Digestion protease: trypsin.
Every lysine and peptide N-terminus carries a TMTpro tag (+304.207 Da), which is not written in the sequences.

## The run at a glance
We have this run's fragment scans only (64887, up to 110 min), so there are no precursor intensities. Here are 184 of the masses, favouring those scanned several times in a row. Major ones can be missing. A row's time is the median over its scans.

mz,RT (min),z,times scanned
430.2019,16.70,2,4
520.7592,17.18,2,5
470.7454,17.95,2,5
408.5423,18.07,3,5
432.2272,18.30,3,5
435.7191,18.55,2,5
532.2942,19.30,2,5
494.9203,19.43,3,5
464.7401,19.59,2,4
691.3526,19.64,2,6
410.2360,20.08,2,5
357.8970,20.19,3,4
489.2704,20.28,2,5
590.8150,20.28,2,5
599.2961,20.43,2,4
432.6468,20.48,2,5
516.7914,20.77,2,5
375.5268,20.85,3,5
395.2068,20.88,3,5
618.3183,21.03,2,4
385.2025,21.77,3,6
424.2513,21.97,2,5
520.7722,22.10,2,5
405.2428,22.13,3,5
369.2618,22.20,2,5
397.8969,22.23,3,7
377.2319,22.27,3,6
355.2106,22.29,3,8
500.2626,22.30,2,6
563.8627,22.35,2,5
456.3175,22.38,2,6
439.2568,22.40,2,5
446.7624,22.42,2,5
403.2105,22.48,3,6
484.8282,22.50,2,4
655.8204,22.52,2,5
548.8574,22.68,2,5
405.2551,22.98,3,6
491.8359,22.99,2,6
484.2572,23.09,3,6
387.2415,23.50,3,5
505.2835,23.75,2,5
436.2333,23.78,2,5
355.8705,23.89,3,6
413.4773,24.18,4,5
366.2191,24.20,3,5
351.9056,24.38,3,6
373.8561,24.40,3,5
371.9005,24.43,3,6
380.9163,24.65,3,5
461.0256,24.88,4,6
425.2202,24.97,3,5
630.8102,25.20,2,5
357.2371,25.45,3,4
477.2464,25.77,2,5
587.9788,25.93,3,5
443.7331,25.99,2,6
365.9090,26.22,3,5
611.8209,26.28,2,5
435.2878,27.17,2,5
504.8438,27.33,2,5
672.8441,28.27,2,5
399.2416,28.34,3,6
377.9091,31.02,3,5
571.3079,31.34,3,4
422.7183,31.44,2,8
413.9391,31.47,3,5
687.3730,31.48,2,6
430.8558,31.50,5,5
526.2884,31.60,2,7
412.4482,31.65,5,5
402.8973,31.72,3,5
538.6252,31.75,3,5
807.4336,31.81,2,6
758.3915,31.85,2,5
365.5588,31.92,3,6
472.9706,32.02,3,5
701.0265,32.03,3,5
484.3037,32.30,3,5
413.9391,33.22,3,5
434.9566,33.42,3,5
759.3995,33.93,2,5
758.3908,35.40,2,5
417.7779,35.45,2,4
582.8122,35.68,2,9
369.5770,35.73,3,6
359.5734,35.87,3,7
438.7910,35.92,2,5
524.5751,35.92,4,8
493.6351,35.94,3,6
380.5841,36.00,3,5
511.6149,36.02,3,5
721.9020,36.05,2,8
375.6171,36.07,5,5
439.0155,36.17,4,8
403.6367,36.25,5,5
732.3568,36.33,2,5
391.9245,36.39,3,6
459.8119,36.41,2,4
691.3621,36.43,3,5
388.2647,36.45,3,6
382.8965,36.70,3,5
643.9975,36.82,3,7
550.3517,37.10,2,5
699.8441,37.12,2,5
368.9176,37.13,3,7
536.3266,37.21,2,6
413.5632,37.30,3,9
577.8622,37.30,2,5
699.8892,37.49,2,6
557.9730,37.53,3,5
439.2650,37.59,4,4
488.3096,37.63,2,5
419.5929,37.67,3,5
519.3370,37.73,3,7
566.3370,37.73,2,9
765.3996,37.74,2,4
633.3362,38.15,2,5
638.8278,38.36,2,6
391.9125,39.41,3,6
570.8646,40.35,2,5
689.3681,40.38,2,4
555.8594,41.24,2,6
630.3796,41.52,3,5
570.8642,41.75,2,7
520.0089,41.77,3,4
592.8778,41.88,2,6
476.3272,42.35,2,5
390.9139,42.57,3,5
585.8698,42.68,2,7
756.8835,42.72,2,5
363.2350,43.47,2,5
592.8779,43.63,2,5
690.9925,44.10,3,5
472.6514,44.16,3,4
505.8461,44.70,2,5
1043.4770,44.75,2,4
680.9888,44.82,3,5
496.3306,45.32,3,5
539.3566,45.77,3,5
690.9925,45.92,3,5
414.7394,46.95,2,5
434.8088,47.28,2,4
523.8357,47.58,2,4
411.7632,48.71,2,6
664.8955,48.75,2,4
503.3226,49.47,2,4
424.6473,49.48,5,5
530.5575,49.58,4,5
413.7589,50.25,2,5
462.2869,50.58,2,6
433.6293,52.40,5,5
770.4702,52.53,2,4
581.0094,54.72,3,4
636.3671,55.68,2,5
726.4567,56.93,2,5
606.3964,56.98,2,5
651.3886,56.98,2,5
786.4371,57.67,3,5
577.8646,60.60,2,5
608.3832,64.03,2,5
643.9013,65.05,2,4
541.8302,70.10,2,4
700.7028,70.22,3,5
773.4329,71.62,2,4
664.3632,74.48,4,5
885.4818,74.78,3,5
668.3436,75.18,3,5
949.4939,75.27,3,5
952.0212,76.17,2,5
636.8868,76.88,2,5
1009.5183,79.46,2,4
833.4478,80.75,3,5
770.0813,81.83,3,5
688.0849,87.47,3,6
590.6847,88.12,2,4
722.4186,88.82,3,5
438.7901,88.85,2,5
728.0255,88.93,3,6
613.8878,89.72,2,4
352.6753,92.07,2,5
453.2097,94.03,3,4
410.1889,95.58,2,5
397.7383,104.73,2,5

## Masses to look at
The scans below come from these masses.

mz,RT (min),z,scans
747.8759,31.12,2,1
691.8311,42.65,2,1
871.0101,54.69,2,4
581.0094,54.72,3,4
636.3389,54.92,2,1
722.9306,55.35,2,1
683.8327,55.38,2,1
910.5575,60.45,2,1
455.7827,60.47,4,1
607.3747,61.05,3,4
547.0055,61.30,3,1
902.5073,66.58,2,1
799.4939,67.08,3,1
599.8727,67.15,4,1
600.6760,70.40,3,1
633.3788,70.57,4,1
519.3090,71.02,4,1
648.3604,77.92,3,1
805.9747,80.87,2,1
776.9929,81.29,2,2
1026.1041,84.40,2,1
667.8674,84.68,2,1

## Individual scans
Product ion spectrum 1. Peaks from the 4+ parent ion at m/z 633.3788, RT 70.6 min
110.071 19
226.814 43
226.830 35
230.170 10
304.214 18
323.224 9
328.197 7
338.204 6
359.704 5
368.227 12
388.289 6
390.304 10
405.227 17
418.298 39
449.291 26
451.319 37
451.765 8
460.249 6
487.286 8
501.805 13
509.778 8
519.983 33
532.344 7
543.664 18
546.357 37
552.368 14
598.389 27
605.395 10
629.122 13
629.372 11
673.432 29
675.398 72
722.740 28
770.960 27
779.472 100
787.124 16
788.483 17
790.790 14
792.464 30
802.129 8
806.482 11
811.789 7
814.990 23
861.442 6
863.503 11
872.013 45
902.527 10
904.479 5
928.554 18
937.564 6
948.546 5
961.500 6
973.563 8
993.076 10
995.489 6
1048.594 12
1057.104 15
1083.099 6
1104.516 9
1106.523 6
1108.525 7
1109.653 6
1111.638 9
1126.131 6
Top hit: LQELNAPDIIIRNEKR - confident
Assigned peaks:
ion	m/z
y2 2+	304.214
a1	390.304
b1	418.298
y8 3+	449.291
y10 3+	519.983
y11 3+	543.664
b2	546.357
p-NH3 4+	629.122
p-NH3 4+ isotope	629.372
y8 2+	673.432
b3	675.398
y10-NH3 2+	770.960
y10 2+	779.472
b4	788.483
y11-NH3 2+	806.482
y11 2+	814.990
y12-NH3 2+	863.503
y12 2+	872.013
b5	902.527
y13 2+	928.554
b6	973.563
y14 2+	993.076
y15-NH3 2+	1048.594
y15 2+	1057.104

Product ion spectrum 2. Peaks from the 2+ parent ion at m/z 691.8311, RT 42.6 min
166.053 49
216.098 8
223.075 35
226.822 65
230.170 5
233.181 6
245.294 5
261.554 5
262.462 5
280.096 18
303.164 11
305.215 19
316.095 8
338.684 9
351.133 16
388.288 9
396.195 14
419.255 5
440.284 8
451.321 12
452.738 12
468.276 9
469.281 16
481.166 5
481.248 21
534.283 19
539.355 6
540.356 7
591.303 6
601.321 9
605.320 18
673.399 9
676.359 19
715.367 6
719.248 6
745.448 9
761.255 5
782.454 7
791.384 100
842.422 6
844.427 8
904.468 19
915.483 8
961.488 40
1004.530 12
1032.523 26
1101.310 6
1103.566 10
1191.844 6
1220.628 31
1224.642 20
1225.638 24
Top hit: NDAADLGAAGGM[Oxidation] - confident
Assigned peaks:
ion	m/z
y1	166.053
y3-CH4SO	216.098
y2	223.075
y3	280.096
tag ion	305.215
y4	351.133
b1	419.255
b2	534.283
b3	605.320
b4	676.359
b5	791.384
b6	904.468
b7	961.488
a8	1004.530
b8	1032.523
b9	1103.566

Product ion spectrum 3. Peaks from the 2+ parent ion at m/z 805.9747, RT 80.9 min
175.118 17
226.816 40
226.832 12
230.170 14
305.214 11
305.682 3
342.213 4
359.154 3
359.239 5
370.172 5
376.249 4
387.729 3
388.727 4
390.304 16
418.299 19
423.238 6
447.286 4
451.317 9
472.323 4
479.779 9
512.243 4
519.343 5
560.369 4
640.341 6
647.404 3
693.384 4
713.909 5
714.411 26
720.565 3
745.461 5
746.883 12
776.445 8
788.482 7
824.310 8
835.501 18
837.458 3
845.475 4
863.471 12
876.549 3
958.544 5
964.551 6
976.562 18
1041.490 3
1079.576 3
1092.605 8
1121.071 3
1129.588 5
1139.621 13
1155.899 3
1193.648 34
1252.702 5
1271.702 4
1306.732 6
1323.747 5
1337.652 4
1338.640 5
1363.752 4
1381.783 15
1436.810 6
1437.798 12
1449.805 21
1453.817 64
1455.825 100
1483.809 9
Top hit: ITQESLYLALR - confident
Assigned peaks:
ion	m/z
y1	175.118
tag ion	305.214
y3-NH3	342.213
internal-TQE	359.154
y3	359.239
a1	390.304
b1	418.299
y4	472.323
b2	519.343
b3	647.404
b4	776.445
y7	835.501
b5-H2O	845.475
b5	863.471
b6-H2O	958.544
y8	964.551
b6	976.562
y9	1092.605
b7	1139.621
y10	1193.648
b8	1252.702
b9-NH3	1306.732
b9	1323.747

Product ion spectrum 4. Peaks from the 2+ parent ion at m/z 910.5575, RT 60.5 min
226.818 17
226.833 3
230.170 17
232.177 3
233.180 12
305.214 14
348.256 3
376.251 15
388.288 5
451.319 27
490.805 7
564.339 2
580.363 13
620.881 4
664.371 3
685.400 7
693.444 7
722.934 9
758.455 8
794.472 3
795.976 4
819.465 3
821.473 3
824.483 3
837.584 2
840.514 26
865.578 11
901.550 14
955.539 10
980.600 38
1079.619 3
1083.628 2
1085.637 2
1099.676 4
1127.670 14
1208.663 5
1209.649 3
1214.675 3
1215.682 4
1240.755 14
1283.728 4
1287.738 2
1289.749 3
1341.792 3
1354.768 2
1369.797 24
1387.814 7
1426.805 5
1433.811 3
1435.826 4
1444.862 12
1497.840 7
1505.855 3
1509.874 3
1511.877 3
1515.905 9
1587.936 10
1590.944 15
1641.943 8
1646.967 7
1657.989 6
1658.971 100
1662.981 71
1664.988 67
Top hit: AGKDFLEK - confident
Assigned peaks:
ion	m/z
tag ion	305.214
a1	348.256
b1	376.251
y1	451.319
b4 2+	490.805
b5 2+	564.339
y2	580.363
b6 2+	620.881
b7 2+	685.400
y3	693.444
y7 2+	722.934
a3	837.584
y4	840.514
b3	865.578
p-H2O 2+	901.550
y5	955.539
b4	980.600
a5	1099.676
b5	1127.670
b6	1240.755
b7	1369.797
y7	1444.862

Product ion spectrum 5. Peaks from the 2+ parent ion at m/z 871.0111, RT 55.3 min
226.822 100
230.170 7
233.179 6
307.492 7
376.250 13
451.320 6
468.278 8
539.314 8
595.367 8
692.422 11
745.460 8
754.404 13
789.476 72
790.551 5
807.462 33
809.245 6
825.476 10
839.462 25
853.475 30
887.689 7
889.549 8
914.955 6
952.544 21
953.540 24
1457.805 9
Top hit: AYNTVVPPSGK - confident
Assigned peaks:
ion	m/z
b1	376.250
y1	451.320
b2	539.314
y3	595.367
y4	692.422
b4	754.404
y5	789.476
a5	825.476
b5	853.475
b6	952.544
b6 isotope	953.540

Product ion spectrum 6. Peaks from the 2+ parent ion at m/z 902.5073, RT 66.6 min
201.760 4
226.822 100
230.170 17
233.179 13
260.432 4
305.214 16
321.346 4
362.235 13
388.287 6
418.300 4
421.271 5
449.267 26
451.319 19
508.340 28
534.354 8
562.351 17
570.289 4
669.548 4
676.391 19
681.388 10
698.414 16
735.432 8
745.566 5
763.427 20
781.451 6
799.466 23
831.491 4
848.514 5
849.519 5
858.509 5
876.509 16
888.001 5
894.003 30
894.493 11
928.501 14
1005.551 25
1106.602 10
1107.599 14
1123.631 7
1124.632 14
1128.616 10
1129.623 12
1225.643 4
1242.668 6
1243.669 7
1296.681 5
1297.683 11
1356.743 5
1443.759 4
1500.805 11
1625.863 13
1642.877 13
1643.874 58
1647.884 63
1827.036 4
Top hit: GSINSLETW[Trp->Kynurenin]GK - fairly confident
Assigned peaks:
ion	m/z
tag ion	305.214
b1	362.235
a2	421.271
b2	449.267
y1	451.319
y2	508.340
a3	534.354
b3	562.351
b4	676.391
y3-NH3	681.388
y3	698.414
a5	735.432
b5	763.427
y4-H2O	781.451
y4	799.466
a6	848.514
a6 isotope	849.519
b6	876.509
p-NH3 2+	894.003
y5	928.501
b7	1005.551
b8	1106.602
y7	1128.616
y7 isotope	1129.623
y8-NH3	1225.643
y8	1242.668
y8 isotope	1243.669
b9	1296.681

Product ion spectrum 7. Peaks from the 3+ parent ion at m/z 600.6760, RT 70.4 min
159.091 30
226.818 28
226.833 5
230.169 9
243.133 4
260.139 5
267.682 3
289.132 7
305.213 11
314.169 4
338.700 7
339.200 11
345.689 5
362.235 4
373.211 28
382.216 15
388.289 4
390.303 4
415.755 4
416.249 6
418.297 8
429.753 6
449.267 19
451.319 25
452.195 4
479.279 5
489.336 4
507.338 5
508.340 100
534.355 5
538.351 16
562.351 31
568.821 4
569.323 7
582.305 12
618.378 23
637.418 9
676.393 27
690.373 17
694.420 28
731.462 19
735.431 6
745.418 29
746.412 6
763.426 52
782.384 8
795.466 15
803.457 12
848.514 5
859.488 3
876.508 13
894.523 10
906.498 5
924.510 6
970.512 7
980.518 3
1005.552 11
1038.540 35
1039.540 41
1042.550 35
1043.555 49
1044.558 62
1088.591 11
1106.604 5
Relative to scan 6, this peptide measures about 3.99 Da lighter. Shared peaks include scan 6's b3, b4, b5, b6, b7, b8, y1 and y2. Shifted by that mass: that scan's y3 to 694.420, y4 to 795.466, y5 to 924.510.
Top hit: GSINSLETWGK - confident
Assigned peaks:
ion	m/z
imm(W)	159.091
internal-LE	243.133
tag ion	305.213
y3-NH3 2+	339.200
b1	362.235
b2	449.267
y1	451.319
y2	508.340
a3	534.355
b3	562.351
b4	676.393
y3	694.420
a5	735.431
b5-H2O	745.418
b5	763.426
y4	795.466
a6	848.514
b6-NH3	859.488
b6	876.508
y5-H2O	906.498
y5	924.510
b7	1005.552
b8-H2O	1088.591
b8	1106.604

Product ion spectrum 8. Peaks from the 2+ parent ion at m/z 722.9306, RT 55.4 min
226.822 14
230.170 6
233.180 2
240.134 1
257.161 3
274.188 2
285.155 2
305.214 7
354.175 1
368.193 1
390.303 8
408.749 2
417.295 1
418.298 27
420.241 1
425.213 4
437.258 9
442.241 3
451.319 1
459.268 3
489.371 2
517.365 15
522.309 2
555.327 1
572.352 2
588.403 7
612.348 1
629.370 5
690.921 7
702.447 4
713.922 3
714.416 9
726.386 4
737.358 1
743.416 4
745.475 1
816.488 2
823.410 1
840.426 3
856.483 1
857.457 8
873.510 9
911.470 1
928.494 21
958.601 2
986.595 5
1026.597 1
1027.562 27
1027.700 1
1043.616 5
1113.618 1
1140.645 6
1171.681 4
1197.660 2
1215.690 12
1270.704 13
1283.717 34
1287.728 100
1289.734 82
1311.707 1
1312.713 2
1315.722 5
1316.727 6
Top hit: LVANNGLGQVR - confident
Assigned peaks:
ion	m/z
y2-NH3	257.161
y2	274.188
internal-VAN	285.155
tag ion	305.214
a1	390.303
b1	418.298
y4-NH3	442.241
y4	459.268
a2	489.371
b2	517.365
y5-NH3	555.327
y5	572.352
b3	588.403
y6-NH3	612.348
y6	629.370
b4	702.447
p-H2O 2+	713.922
p-NH3 2+	714.416
y7-NH3	726.386
y7	743.416
b5	816.488
y8-NH3	840.426
b6-NH3	856.483
y8	857.457
b6	873.510
y9-NH3	911.470
y9	928.494
a7	958.601
b7	986.595
b8-NH3	1026.597
y10	1027.562
b8	1043.616
b9	1171.681

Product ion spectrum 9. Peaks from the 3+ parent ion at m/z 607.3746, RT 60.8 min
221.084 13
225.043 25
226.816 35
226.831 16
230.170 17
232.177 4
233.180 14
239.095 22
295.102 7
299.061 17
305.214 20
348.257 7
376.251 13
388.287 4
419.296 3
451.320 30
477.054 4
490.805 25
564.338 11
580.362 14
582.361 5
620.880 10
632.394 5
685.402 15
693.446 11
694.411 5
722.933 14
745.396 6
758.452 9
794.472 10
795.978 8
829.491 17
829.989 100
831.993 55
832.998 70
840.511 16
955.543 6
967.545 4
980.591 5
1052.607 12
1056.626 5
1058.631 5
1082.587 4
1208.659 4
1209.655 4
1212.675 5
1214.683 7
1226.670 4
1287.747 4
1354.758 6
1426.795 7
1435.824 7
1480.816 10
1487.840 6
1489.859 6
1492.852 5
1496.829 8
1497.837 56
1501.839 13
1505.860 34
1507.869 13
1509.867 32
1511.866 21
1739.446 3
The same neutral mass as scan 4, in a different charge state and at about the same time. Recurring here: that scan's b6 2+, b7 2+, y1, y2, y3, y4, y5 and y7 2+.
Top hit: AGKDFLEK - confident
Assigned peaks:
ion	m/z
tag ion	305.214
a1	348.257
b1	376.251
y1	451.320
b4 2+	490.805
b5 2+	564.338
y2	580.362
b6 2+	620.880
b7 2+	685.402
y3	693.446
y7 2+	722.933
y4	840.511
y5	955.543

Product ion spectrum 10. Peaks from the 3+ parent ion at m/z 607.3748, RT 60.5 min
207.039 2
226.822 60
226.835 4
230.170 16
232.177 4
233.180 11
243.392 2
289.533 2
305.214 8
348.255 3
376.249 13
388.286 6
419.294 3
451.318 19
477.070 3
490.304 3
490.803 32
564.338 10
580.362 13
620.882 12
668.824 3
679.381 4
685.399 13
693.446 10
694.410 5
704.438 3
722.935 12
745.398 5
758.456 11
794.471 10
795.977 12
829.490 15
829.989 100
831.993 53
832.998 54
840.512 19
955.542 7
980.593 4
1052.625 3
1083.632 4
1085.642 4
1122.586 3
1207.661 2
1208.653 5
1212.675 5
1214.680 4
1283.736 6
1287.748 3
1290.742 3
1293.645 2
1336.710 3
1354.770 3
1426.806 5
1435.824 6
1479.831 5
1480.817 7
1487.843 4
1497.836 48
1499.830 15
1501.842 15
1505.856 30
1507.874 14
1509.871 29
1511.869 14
The same precursor as scan 9 and at about the same time. The peaks in common include that scan's b6 2+, b7 2+, y1, y2, y3, y4, y5 and y7 2+.
Top hit: AGKDFLEK - confident
Assigned peaks:
ion	m/z
tag ion	305.214
a1	348.255
b1	376.249
y1	451.318
b4 2+	490.803
b5 2+	564.338
y2	580.362
b6 2+	620.882
b7 2+	685.399
y3	693.446
y7 2+	722.935
y4	840.512
y5	955.542
b4	980.593

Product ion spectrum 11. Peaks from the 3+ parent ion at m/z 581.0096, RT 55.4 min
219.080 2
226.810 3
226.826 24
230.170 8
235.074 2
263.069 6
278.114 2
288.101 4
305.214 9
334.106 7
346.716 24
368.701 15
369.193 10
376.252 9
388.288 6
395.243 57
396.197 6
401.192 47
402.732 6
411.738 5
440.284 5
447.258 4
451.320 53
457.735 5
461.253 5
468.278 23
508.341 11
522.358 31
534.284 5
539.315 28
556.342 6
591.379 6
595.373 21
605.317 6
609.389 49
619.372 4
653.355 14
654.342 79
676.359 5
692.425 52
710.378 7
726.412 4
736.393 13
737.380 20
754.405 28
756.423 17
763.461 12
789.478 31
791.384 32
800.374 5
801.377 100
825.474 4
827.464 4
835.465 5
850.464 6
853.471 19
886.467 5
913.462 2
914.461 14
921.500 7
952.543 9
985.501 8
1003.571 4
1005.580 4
Same neutral mass as scan 5, in a different charge state and at about the same time. Shared peaks include scan 5's b2, b4, b5, b6, y1, y3, y4 and y5.
Top hit: AYNTVVPPSGK - confident
Assigned peaks:
ion	m/z
tag ion	305.214
y4 2+	346.716
b1	376.252
y5 2+	395.243
y1	451.320
y2	508.341
b2	539.315
y3	595.373
b3	653.355
y4	692.425
a4	726.412
b4-H2O	736.393
b4-NH3	737.380
b4	754.405
y5	789.478
a5	825.474
b5-H2O	835.465
b5	853.471
b6	952.543
Further peaks fit a co-eluting peptide: YADM[Oxidation]LAM[Oxidation]SAK/3 at m/z 580.98, with y2 522.358, y3 609.389, b3 654.342, y4 756.423, b4 801.377, y5 827.464, b5 914.461, b6 985.501

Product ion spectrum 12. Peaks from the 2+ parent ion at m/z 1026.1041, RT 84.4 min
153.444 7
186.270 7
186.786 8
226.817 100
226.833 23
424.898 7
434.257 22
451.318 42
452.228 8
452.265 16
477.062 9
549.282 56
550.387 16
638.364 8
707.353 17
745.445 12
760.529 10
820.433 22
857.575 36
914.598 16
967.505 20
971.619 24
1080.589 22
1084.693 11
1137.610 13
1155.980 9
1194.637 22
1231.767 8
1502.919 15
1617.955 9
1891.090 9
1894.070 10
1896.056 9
Top hit: EN[Deamidated]GTIFLGGPPLVK - confident
Assigned peaks:
ion	m/z
b1	434.257
y1	451.318
b2	549.282
y2	550.387
b4	707.353
y4	760.529
b5	820.433
y5	857.575
y6	914.598
b6	967.505
y7	971.619
b7	1080.589
y8	1084.693
b8	1137.610
b9	1194.637
y9	1231.767
y12	1502.919
y13	1617.955

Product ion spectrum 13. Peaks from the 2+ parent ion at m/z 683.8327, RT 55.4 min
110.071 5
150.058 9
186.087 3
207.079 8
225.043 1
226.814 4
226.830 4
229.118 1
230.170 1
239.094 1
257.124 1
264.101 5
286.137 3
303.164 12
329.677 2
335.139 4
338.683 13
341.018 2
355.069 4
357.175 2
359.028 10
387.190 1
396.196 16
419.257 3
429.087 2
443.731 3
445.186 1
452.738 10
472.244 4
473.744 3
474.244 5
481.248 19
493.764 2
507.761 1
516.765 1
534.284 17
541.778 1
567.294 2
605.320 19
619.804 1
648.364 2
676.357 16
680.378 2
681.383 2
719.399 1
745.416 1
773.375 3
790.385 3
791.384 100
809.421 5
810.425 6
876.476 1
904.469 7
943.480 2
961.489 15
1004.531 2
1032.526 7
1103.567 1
Relative to scan 2, this peptide measures about 16.00 Da lighter. Recurring here: that scan's b2, b3, b4, b5, b6, b7, b8 and b9. Moved by the same mass: scan 2's y1 to 150.058, y2 to 207.079, y3 to 264.101, y4 to 335.139.
Top hit: NDAADLGAAGGM - confident
Assigned peaks:
ion	m/z
y1	150.058
internal-AGG	186.087
y2	207.079
internal-DL	229.118
internal-GAAG	257.124
y3	264.101
internal-DLG	286.137
y4	335.139
internal-ADLG	357.175
b1	419.257
b2	534.284
b3	605.320
a4	648.364
b4	676.357
b5-H2O	773.375
b5	791.384
a6	876.476
b6	904.469
b7-H2O	943.480
b7	961.489
a8	1004.531
b8	1032.526
b9	1103.567

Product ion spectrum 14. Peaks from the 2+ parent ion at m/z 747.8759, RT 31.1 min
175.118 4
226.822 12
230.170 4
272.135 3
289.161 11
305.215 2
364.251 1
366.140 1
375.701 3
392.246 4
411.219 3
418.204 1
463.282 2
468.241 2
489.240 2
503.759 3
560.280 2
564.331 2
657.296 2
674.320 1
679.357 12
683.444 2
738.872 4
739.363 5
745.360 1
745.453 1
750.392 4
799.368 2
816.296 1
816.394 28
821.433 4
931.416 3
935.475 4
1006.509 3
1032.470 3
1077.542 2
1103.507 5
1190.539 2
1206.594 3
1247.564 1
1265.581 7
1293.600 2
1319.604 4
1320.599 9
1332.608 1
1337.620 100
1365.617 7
Top hit: SATDAANAAQ[Deamidated]NR - confident
Assigned peaks:
ion	m/z
y1	175.118
y2-NH3	272.135
y2	289.161
tag ion	305.215
a1	364.251
b1	392.246
y3	418.204
b2	463.282
y4	489.240
y5	560.280
b3	564.331
y6-NH3	657.296
y6	674.320
b4	679.357
p-H2O 2+	738.872
p-NH3 2+	739.363
y7	745.360
b5	750.392
y8-NH3	799.368
y8	816.394
b6	821.433
y9	931.416
b7	935.475
b8	1006.509
y10	1032.470
b9	1077.542
y11	1103.507
b10	1206.594

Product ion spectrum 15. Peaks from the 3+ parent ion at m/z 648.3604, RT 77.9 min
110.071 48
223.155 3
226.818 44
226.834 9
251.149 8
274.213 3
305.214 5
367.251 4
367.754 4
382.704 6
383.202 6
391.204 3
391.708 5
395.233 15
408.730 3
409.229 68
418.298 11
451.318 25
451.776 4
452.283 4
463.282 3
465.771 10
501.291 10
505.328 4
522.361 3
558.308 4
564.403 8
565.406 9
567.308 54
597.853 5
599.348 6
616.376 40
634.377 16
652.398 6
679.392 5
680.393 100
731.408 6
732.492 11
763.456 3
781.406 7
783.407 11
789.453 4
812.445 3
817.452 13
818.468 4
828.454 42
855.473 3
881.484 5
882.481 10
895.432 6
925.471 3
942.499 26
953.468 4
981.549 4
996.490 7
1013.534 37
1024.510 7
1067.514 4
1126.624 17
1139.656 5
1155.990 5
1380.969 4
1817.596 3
Top hit: FDLHIANPDGTGLLR - confident
Assigned peaks:
ion	m/z
imm(H)	110.071
internal-LH-CO	223.155
internal-LH	251.149
tag ion	305.214
b4 2+	409.229
b1	452.283
b5 2+	465.771
b6 2+	501.291
b7 2+	558.308
b2	567.308
y6-NH3	599.348
y6	616.376
a3	652.398
b3	680.393
y7	731.408
a4	789.453
b4	817.452
y8	828.454
y9-NH3	925.471
y9	942.499
y10	1013.534
y11	1126.624

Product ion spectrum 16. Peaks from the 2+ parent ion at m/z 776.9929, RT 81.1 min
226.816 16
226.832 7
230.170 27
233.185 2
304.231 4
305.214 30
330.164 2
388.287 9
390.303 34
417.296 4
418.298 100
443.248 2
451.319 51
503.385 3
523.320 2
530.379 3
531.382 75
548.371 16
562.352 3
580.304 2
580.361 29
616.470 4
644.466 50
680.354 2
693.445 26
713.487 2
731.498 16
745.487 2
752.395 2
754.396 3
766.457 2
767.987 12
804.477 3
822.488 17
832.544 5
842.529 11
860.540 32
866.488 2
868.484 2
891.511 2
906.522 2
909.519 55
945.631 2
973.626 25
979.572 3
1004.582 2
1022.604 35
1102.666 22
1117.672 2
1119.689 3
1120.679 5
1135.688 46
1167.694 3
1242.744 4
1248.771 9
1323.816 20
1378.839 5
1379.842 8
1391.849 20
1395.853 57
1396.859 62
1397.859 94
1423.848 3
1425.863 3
Top hit: IIISELEK - confident
Assigned peaks:
ion	m/z
tag ion	305.214
internal-ISE	330.164
a1	390.303
b1	418.298
internal-IISE	443.248
y1	451.319
a2	503.385
b2	531.382
y2-H2O	562.352
y2	580.361
a3	616.470
b3	644.466
y3	693.445
b4-H2O	713.487
b4	731.498
p-H2O 2+	767.987
y4-H2O	804.477
y4	822.488
a5	832.544
b5-H2O	842.529
b5	860.540
y5-H2O	891.511
y5	909.519
a6	945.631
b6	973.626
y6	1022.604
b7	1102.666
y7-H2O	1117.672
y7	1135.688

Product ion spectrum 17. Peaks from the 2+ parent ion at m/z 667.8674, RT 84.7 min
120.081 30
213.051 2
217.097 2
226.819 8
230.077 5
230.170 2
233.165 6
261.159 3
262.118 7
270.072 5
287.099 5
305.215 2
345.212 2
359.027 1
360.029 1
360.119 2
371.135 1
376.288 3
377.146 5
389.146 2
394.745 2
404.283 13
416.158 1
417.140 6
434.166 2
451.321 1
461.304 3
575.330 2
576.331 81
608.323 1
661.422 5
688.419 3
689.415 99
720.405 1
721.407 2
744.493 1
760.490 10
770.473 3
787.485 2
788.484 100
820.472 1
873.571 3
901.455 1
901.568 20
Top hit: not identified

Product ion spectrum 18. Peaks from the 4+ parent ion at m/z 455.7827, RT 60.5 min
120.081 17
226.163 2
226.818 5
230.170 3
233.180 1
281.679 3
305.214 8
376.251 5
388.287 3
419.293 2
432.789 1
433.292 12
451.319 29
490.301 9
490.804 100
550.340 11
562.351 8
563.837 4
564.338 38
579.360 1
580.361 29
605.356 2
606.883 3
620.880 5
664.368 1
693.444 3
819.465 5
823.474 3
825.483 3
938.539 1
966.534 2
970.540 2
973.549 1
Same neutral mass as scan 9, in a different charge state and at about the same time. Shared peaks include that scan's b1, b4 2+, b5 2+, b6 2+, y1, y2 and y3.
Top hit: AGKDFLEK - confident
Assigned peaks:
ion	m/z
imm(F)	120.081
y1 2+	226.163
y2-H2O 2+	281.679
tag ion	305.214
b1	376.251
b3 2+	433.292
y1	451.319
b4 2+	490.804
y2-H2O	562.351
b5 2+	564.338
y2	580.361
internal-GKD	605.356
b6 2+	620.880
y3	693.444

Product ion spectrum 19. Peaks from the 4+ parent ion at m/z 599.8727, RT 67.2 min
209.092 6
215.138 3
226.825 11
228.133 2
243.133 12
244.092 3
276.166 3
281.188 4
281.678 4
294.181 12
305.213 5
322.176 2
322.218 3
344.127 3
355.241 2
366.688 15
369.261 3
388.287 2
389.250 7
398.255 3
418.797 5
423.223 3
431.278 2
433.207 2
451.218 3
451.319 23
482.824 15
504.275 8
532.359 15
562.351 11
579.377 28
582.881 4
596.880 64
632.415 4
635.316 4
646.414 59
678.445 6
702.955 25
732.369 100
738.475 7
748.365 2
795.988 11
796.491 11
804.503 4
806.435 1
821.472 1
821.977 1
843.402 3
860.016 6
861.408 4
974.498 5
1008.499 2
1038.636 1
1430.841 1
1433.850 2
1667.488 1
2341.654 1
Top hit: KVQVEVLADQVQK - confident
Assigned peaks:
ion	m/z
internal-VQ	228.133
internal-DQ	244.092
y2-NH3 2+	281.678
tag ion	305.213
b1 2+	369.261
b2 2+	418.797
y1	451.319
b3 2+	482.824
b4 2+	532.359
y2-NH3	562.351
y2	579.377
b5 2+	596.880
b6 2+	646.414
y3	678.445
b7 2+	702.955
b8 2+	738.475
b9 2+	795.988
b9 2+ isotope	796.491
y12-H2O 2+	821.472
y12-H2O 2+ isotope	821.977
b10 2+	860.016

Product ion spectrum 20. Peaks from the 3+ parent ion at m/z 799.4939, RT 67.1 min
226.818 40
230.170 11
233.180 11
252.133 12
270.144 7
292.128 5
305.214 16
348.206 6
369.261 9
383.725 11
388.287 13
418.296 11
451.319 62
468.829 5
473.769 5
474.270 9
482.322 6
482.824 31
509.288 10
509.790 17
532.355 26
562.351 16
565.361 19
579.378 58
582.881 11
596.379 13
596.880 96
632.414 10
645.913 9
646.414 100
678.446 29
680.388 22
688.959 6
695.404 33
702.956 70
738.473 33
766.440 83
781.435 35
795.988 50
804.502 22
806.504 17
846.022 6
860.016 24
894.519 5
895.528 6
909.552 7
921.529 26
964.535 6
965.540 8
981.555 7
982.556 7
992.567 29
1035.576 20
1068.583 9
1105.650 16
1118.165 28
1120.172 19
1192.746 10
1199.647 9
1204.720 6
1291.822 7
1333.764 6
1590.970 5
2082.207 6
The same neutral mass as scan 19, at another charge and at about the same time. Recurring here: scan 19's b6 2+, b7 2+, b8 2+, b9 2+, b10 2+, y1, y2 and y3.
Top hit: KVQVEVLADQVQK - confident
Assigned peaks:
ion	m/z
tag ion	305.214
b1 2+	369.261
y1	451.319
b3 2+	482.824
b4 2+	532.355
y2-NH3	562.351
y2	579.378
b5 2+	596.880
b6 2+	646.414
y3	678.446
b7 2+	702.956
b8 2+	738.473
b9 2+	795.988
y4	806.504
b10 2+	860.016
b11 2+	909.552
y5	921.529
y6	992.567
y7	1105.650
b5	1192.746
y8	1204.720
b6	1291.822
y9	1333.764
b9	1590.970
Further peaks fit a co-eluting peptide: LNYAPTAYQSSLTDNK/3 at m/z 798.76, with y2 565.361, y3 680.388, b3 695.404, b4 766.440, y4 781.435, y5 894.519, b6 964.535, y6 981.555, b7 1035.576, y7 1068.583

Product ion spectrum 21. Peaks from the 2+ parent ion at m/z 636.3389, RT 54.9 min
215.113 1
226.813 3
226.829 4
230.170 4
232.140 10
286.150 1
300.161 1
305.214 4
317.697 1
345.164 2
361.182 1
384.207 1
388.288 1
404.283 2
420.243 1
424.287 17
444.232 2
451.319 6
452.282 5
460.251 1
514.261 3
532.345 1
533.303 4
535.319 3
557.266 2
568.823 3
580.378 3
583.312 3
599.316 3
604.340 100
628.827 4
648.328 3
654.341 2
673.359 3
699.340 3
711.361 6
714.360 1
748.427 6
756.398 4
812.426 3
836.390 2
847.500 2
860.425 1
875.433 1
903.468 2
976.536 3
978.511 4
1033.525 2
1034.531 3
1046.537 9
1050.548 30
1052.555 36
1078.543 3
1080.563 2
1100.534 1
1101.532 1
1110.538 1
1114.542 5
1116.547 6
Top hit: FM[Oxidation]VNVEGR - fairly confident
Assigned peaks:
ion	m/z
y2-NH3	215.113
y2	232.140
tag ion	305.214
y3	361.182
a1	424.287
b1	452.282
y4	460.251
b2-CH4SO	535.319
y5-NH3	557.266
b2	599.316
p-CH4SO 2+	604.340
y6	673.359
b4-CH4SO	748.427
y7-CH4SO	756.398
b4	812.426
b5-CH4SO	847.500
b6-CH4SO	976.536

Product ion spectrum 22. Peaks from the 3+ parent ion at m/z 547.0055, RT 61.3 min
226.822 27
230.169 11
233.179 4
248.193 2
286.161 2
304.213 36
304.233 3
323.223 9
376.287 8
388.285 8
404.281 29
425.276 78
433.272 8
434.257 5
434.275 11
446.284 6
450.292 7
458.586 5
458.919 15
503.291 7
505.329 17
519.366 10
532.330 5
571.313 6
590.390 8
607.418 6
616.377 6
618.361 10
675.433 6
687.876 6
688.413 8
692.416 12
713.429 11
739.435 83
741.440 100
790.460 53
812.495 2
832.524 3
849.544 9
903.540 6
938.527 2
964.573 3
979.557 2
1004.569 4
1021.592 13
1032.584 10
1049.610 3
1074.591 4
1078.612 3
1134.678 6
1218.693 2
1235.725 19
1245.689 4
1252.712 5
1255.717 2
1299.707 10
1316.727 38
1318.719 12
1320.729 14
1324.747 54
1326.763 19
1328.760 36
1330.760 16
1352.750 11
Top hit: VTLGDLEKR - confident
Assigned peaks:
ion	m/z
y2 2+	304.213
a1	376.287
b1	404.281
y4 2+	425.276
b2	505.329
y2-NH3	590.390
y2	607.418
y8 2+	618.361
b4	675.433
b5	790.460
y4-NH3	832.524
y4	849.544
b6	903.540
y5	964.573
y6-NH3	1004.569
y6	1021.592
b7	1032.584
y7	1134.678
y8-NH3	1218.693
y8	1235.725

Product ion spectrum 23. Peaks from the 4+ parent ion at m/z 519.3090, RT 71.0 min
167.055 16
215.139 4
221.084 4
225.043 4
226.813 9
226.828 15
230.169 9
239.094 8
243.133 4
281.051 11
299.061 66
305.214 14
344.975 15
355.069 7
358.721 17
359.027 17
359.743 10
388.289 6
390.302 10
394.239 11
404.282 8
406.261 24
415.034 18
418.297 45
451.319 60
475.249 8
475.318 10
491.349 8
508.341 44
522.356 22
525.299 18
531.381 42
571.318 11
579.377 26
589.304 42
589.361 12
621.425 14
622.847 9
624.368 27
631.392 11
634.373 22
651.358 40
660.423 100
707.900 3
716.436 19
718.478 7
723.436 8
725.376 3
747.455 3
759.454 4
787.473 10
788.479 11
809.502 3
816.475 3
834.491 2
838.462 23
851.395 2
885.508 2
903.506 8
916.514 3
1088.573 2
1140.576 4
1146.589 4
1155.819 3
Top hit: LLEIGGGTLEAHQK - leaning / LLEIGGGTIEAHQK - doubtful
Leucine and isoleucine cannot be told apart here.
Assigned peaks under the best match:
ion	m/z
tag ion	305.214
y3 2+	358.721
a1	390.302
y4 2+	394.239
b1	418.297
y1	451.319
b2	531.381
y2	579.377
y9 2+	622.847
y10 2+	651.358
b3	660.423
y11 2+	707.900
y3	716.436
y4	787.473
y5	916.514
Further peaks fit a co-eluting peptide: GYVVDPLGK/3 at m/z 519.32, with y2 508.341, b2 525.299, y3 621.425, b3 624.368, y4 718.478, b4 723.436, b5 838.462

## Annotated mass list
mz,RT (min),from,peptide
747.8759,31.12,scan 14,SATDAANAAQ[Deamidated]NR
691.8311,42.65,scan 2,NDAADLGAAGGM[Oxidation]
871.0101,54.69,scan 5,AYNTVVPPSGK
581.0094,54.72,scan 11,AYNTVVPPSGK
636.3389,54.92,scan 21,FM[Oxidation]VNVEGR
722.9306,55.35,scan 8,LVANNGLGQVR
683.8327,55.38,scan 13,NDAADLGAAGGM
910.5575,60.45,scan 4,AGKDFLEK
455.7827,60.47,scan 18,AGKDFLEK
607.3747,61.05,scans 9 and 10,AGKDFLEK
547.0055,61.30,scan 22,VTLGDLEKR
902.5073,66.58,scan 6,GSINSLETW[Trp->Kynurenin]GK
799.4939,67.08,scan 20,KVQVEVLADQVQK
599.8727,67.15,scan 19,KVQVEVLADQVQK
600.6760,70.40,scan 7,GSINSLETWGK
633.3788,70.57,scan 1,LQELNAPDIIIRNEKR
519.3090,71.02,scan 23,LLEIGGGTLEAHQK (I or L uncertain)
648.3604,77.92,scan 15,FDLHIANPDGTGLLR
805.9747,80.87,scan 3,ITQESLYLALR
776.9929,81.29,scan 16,IIISELEK
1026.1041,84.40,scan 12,EN[Deamidated]GTIFLGGPPLVK
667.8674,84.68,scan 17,unlabelled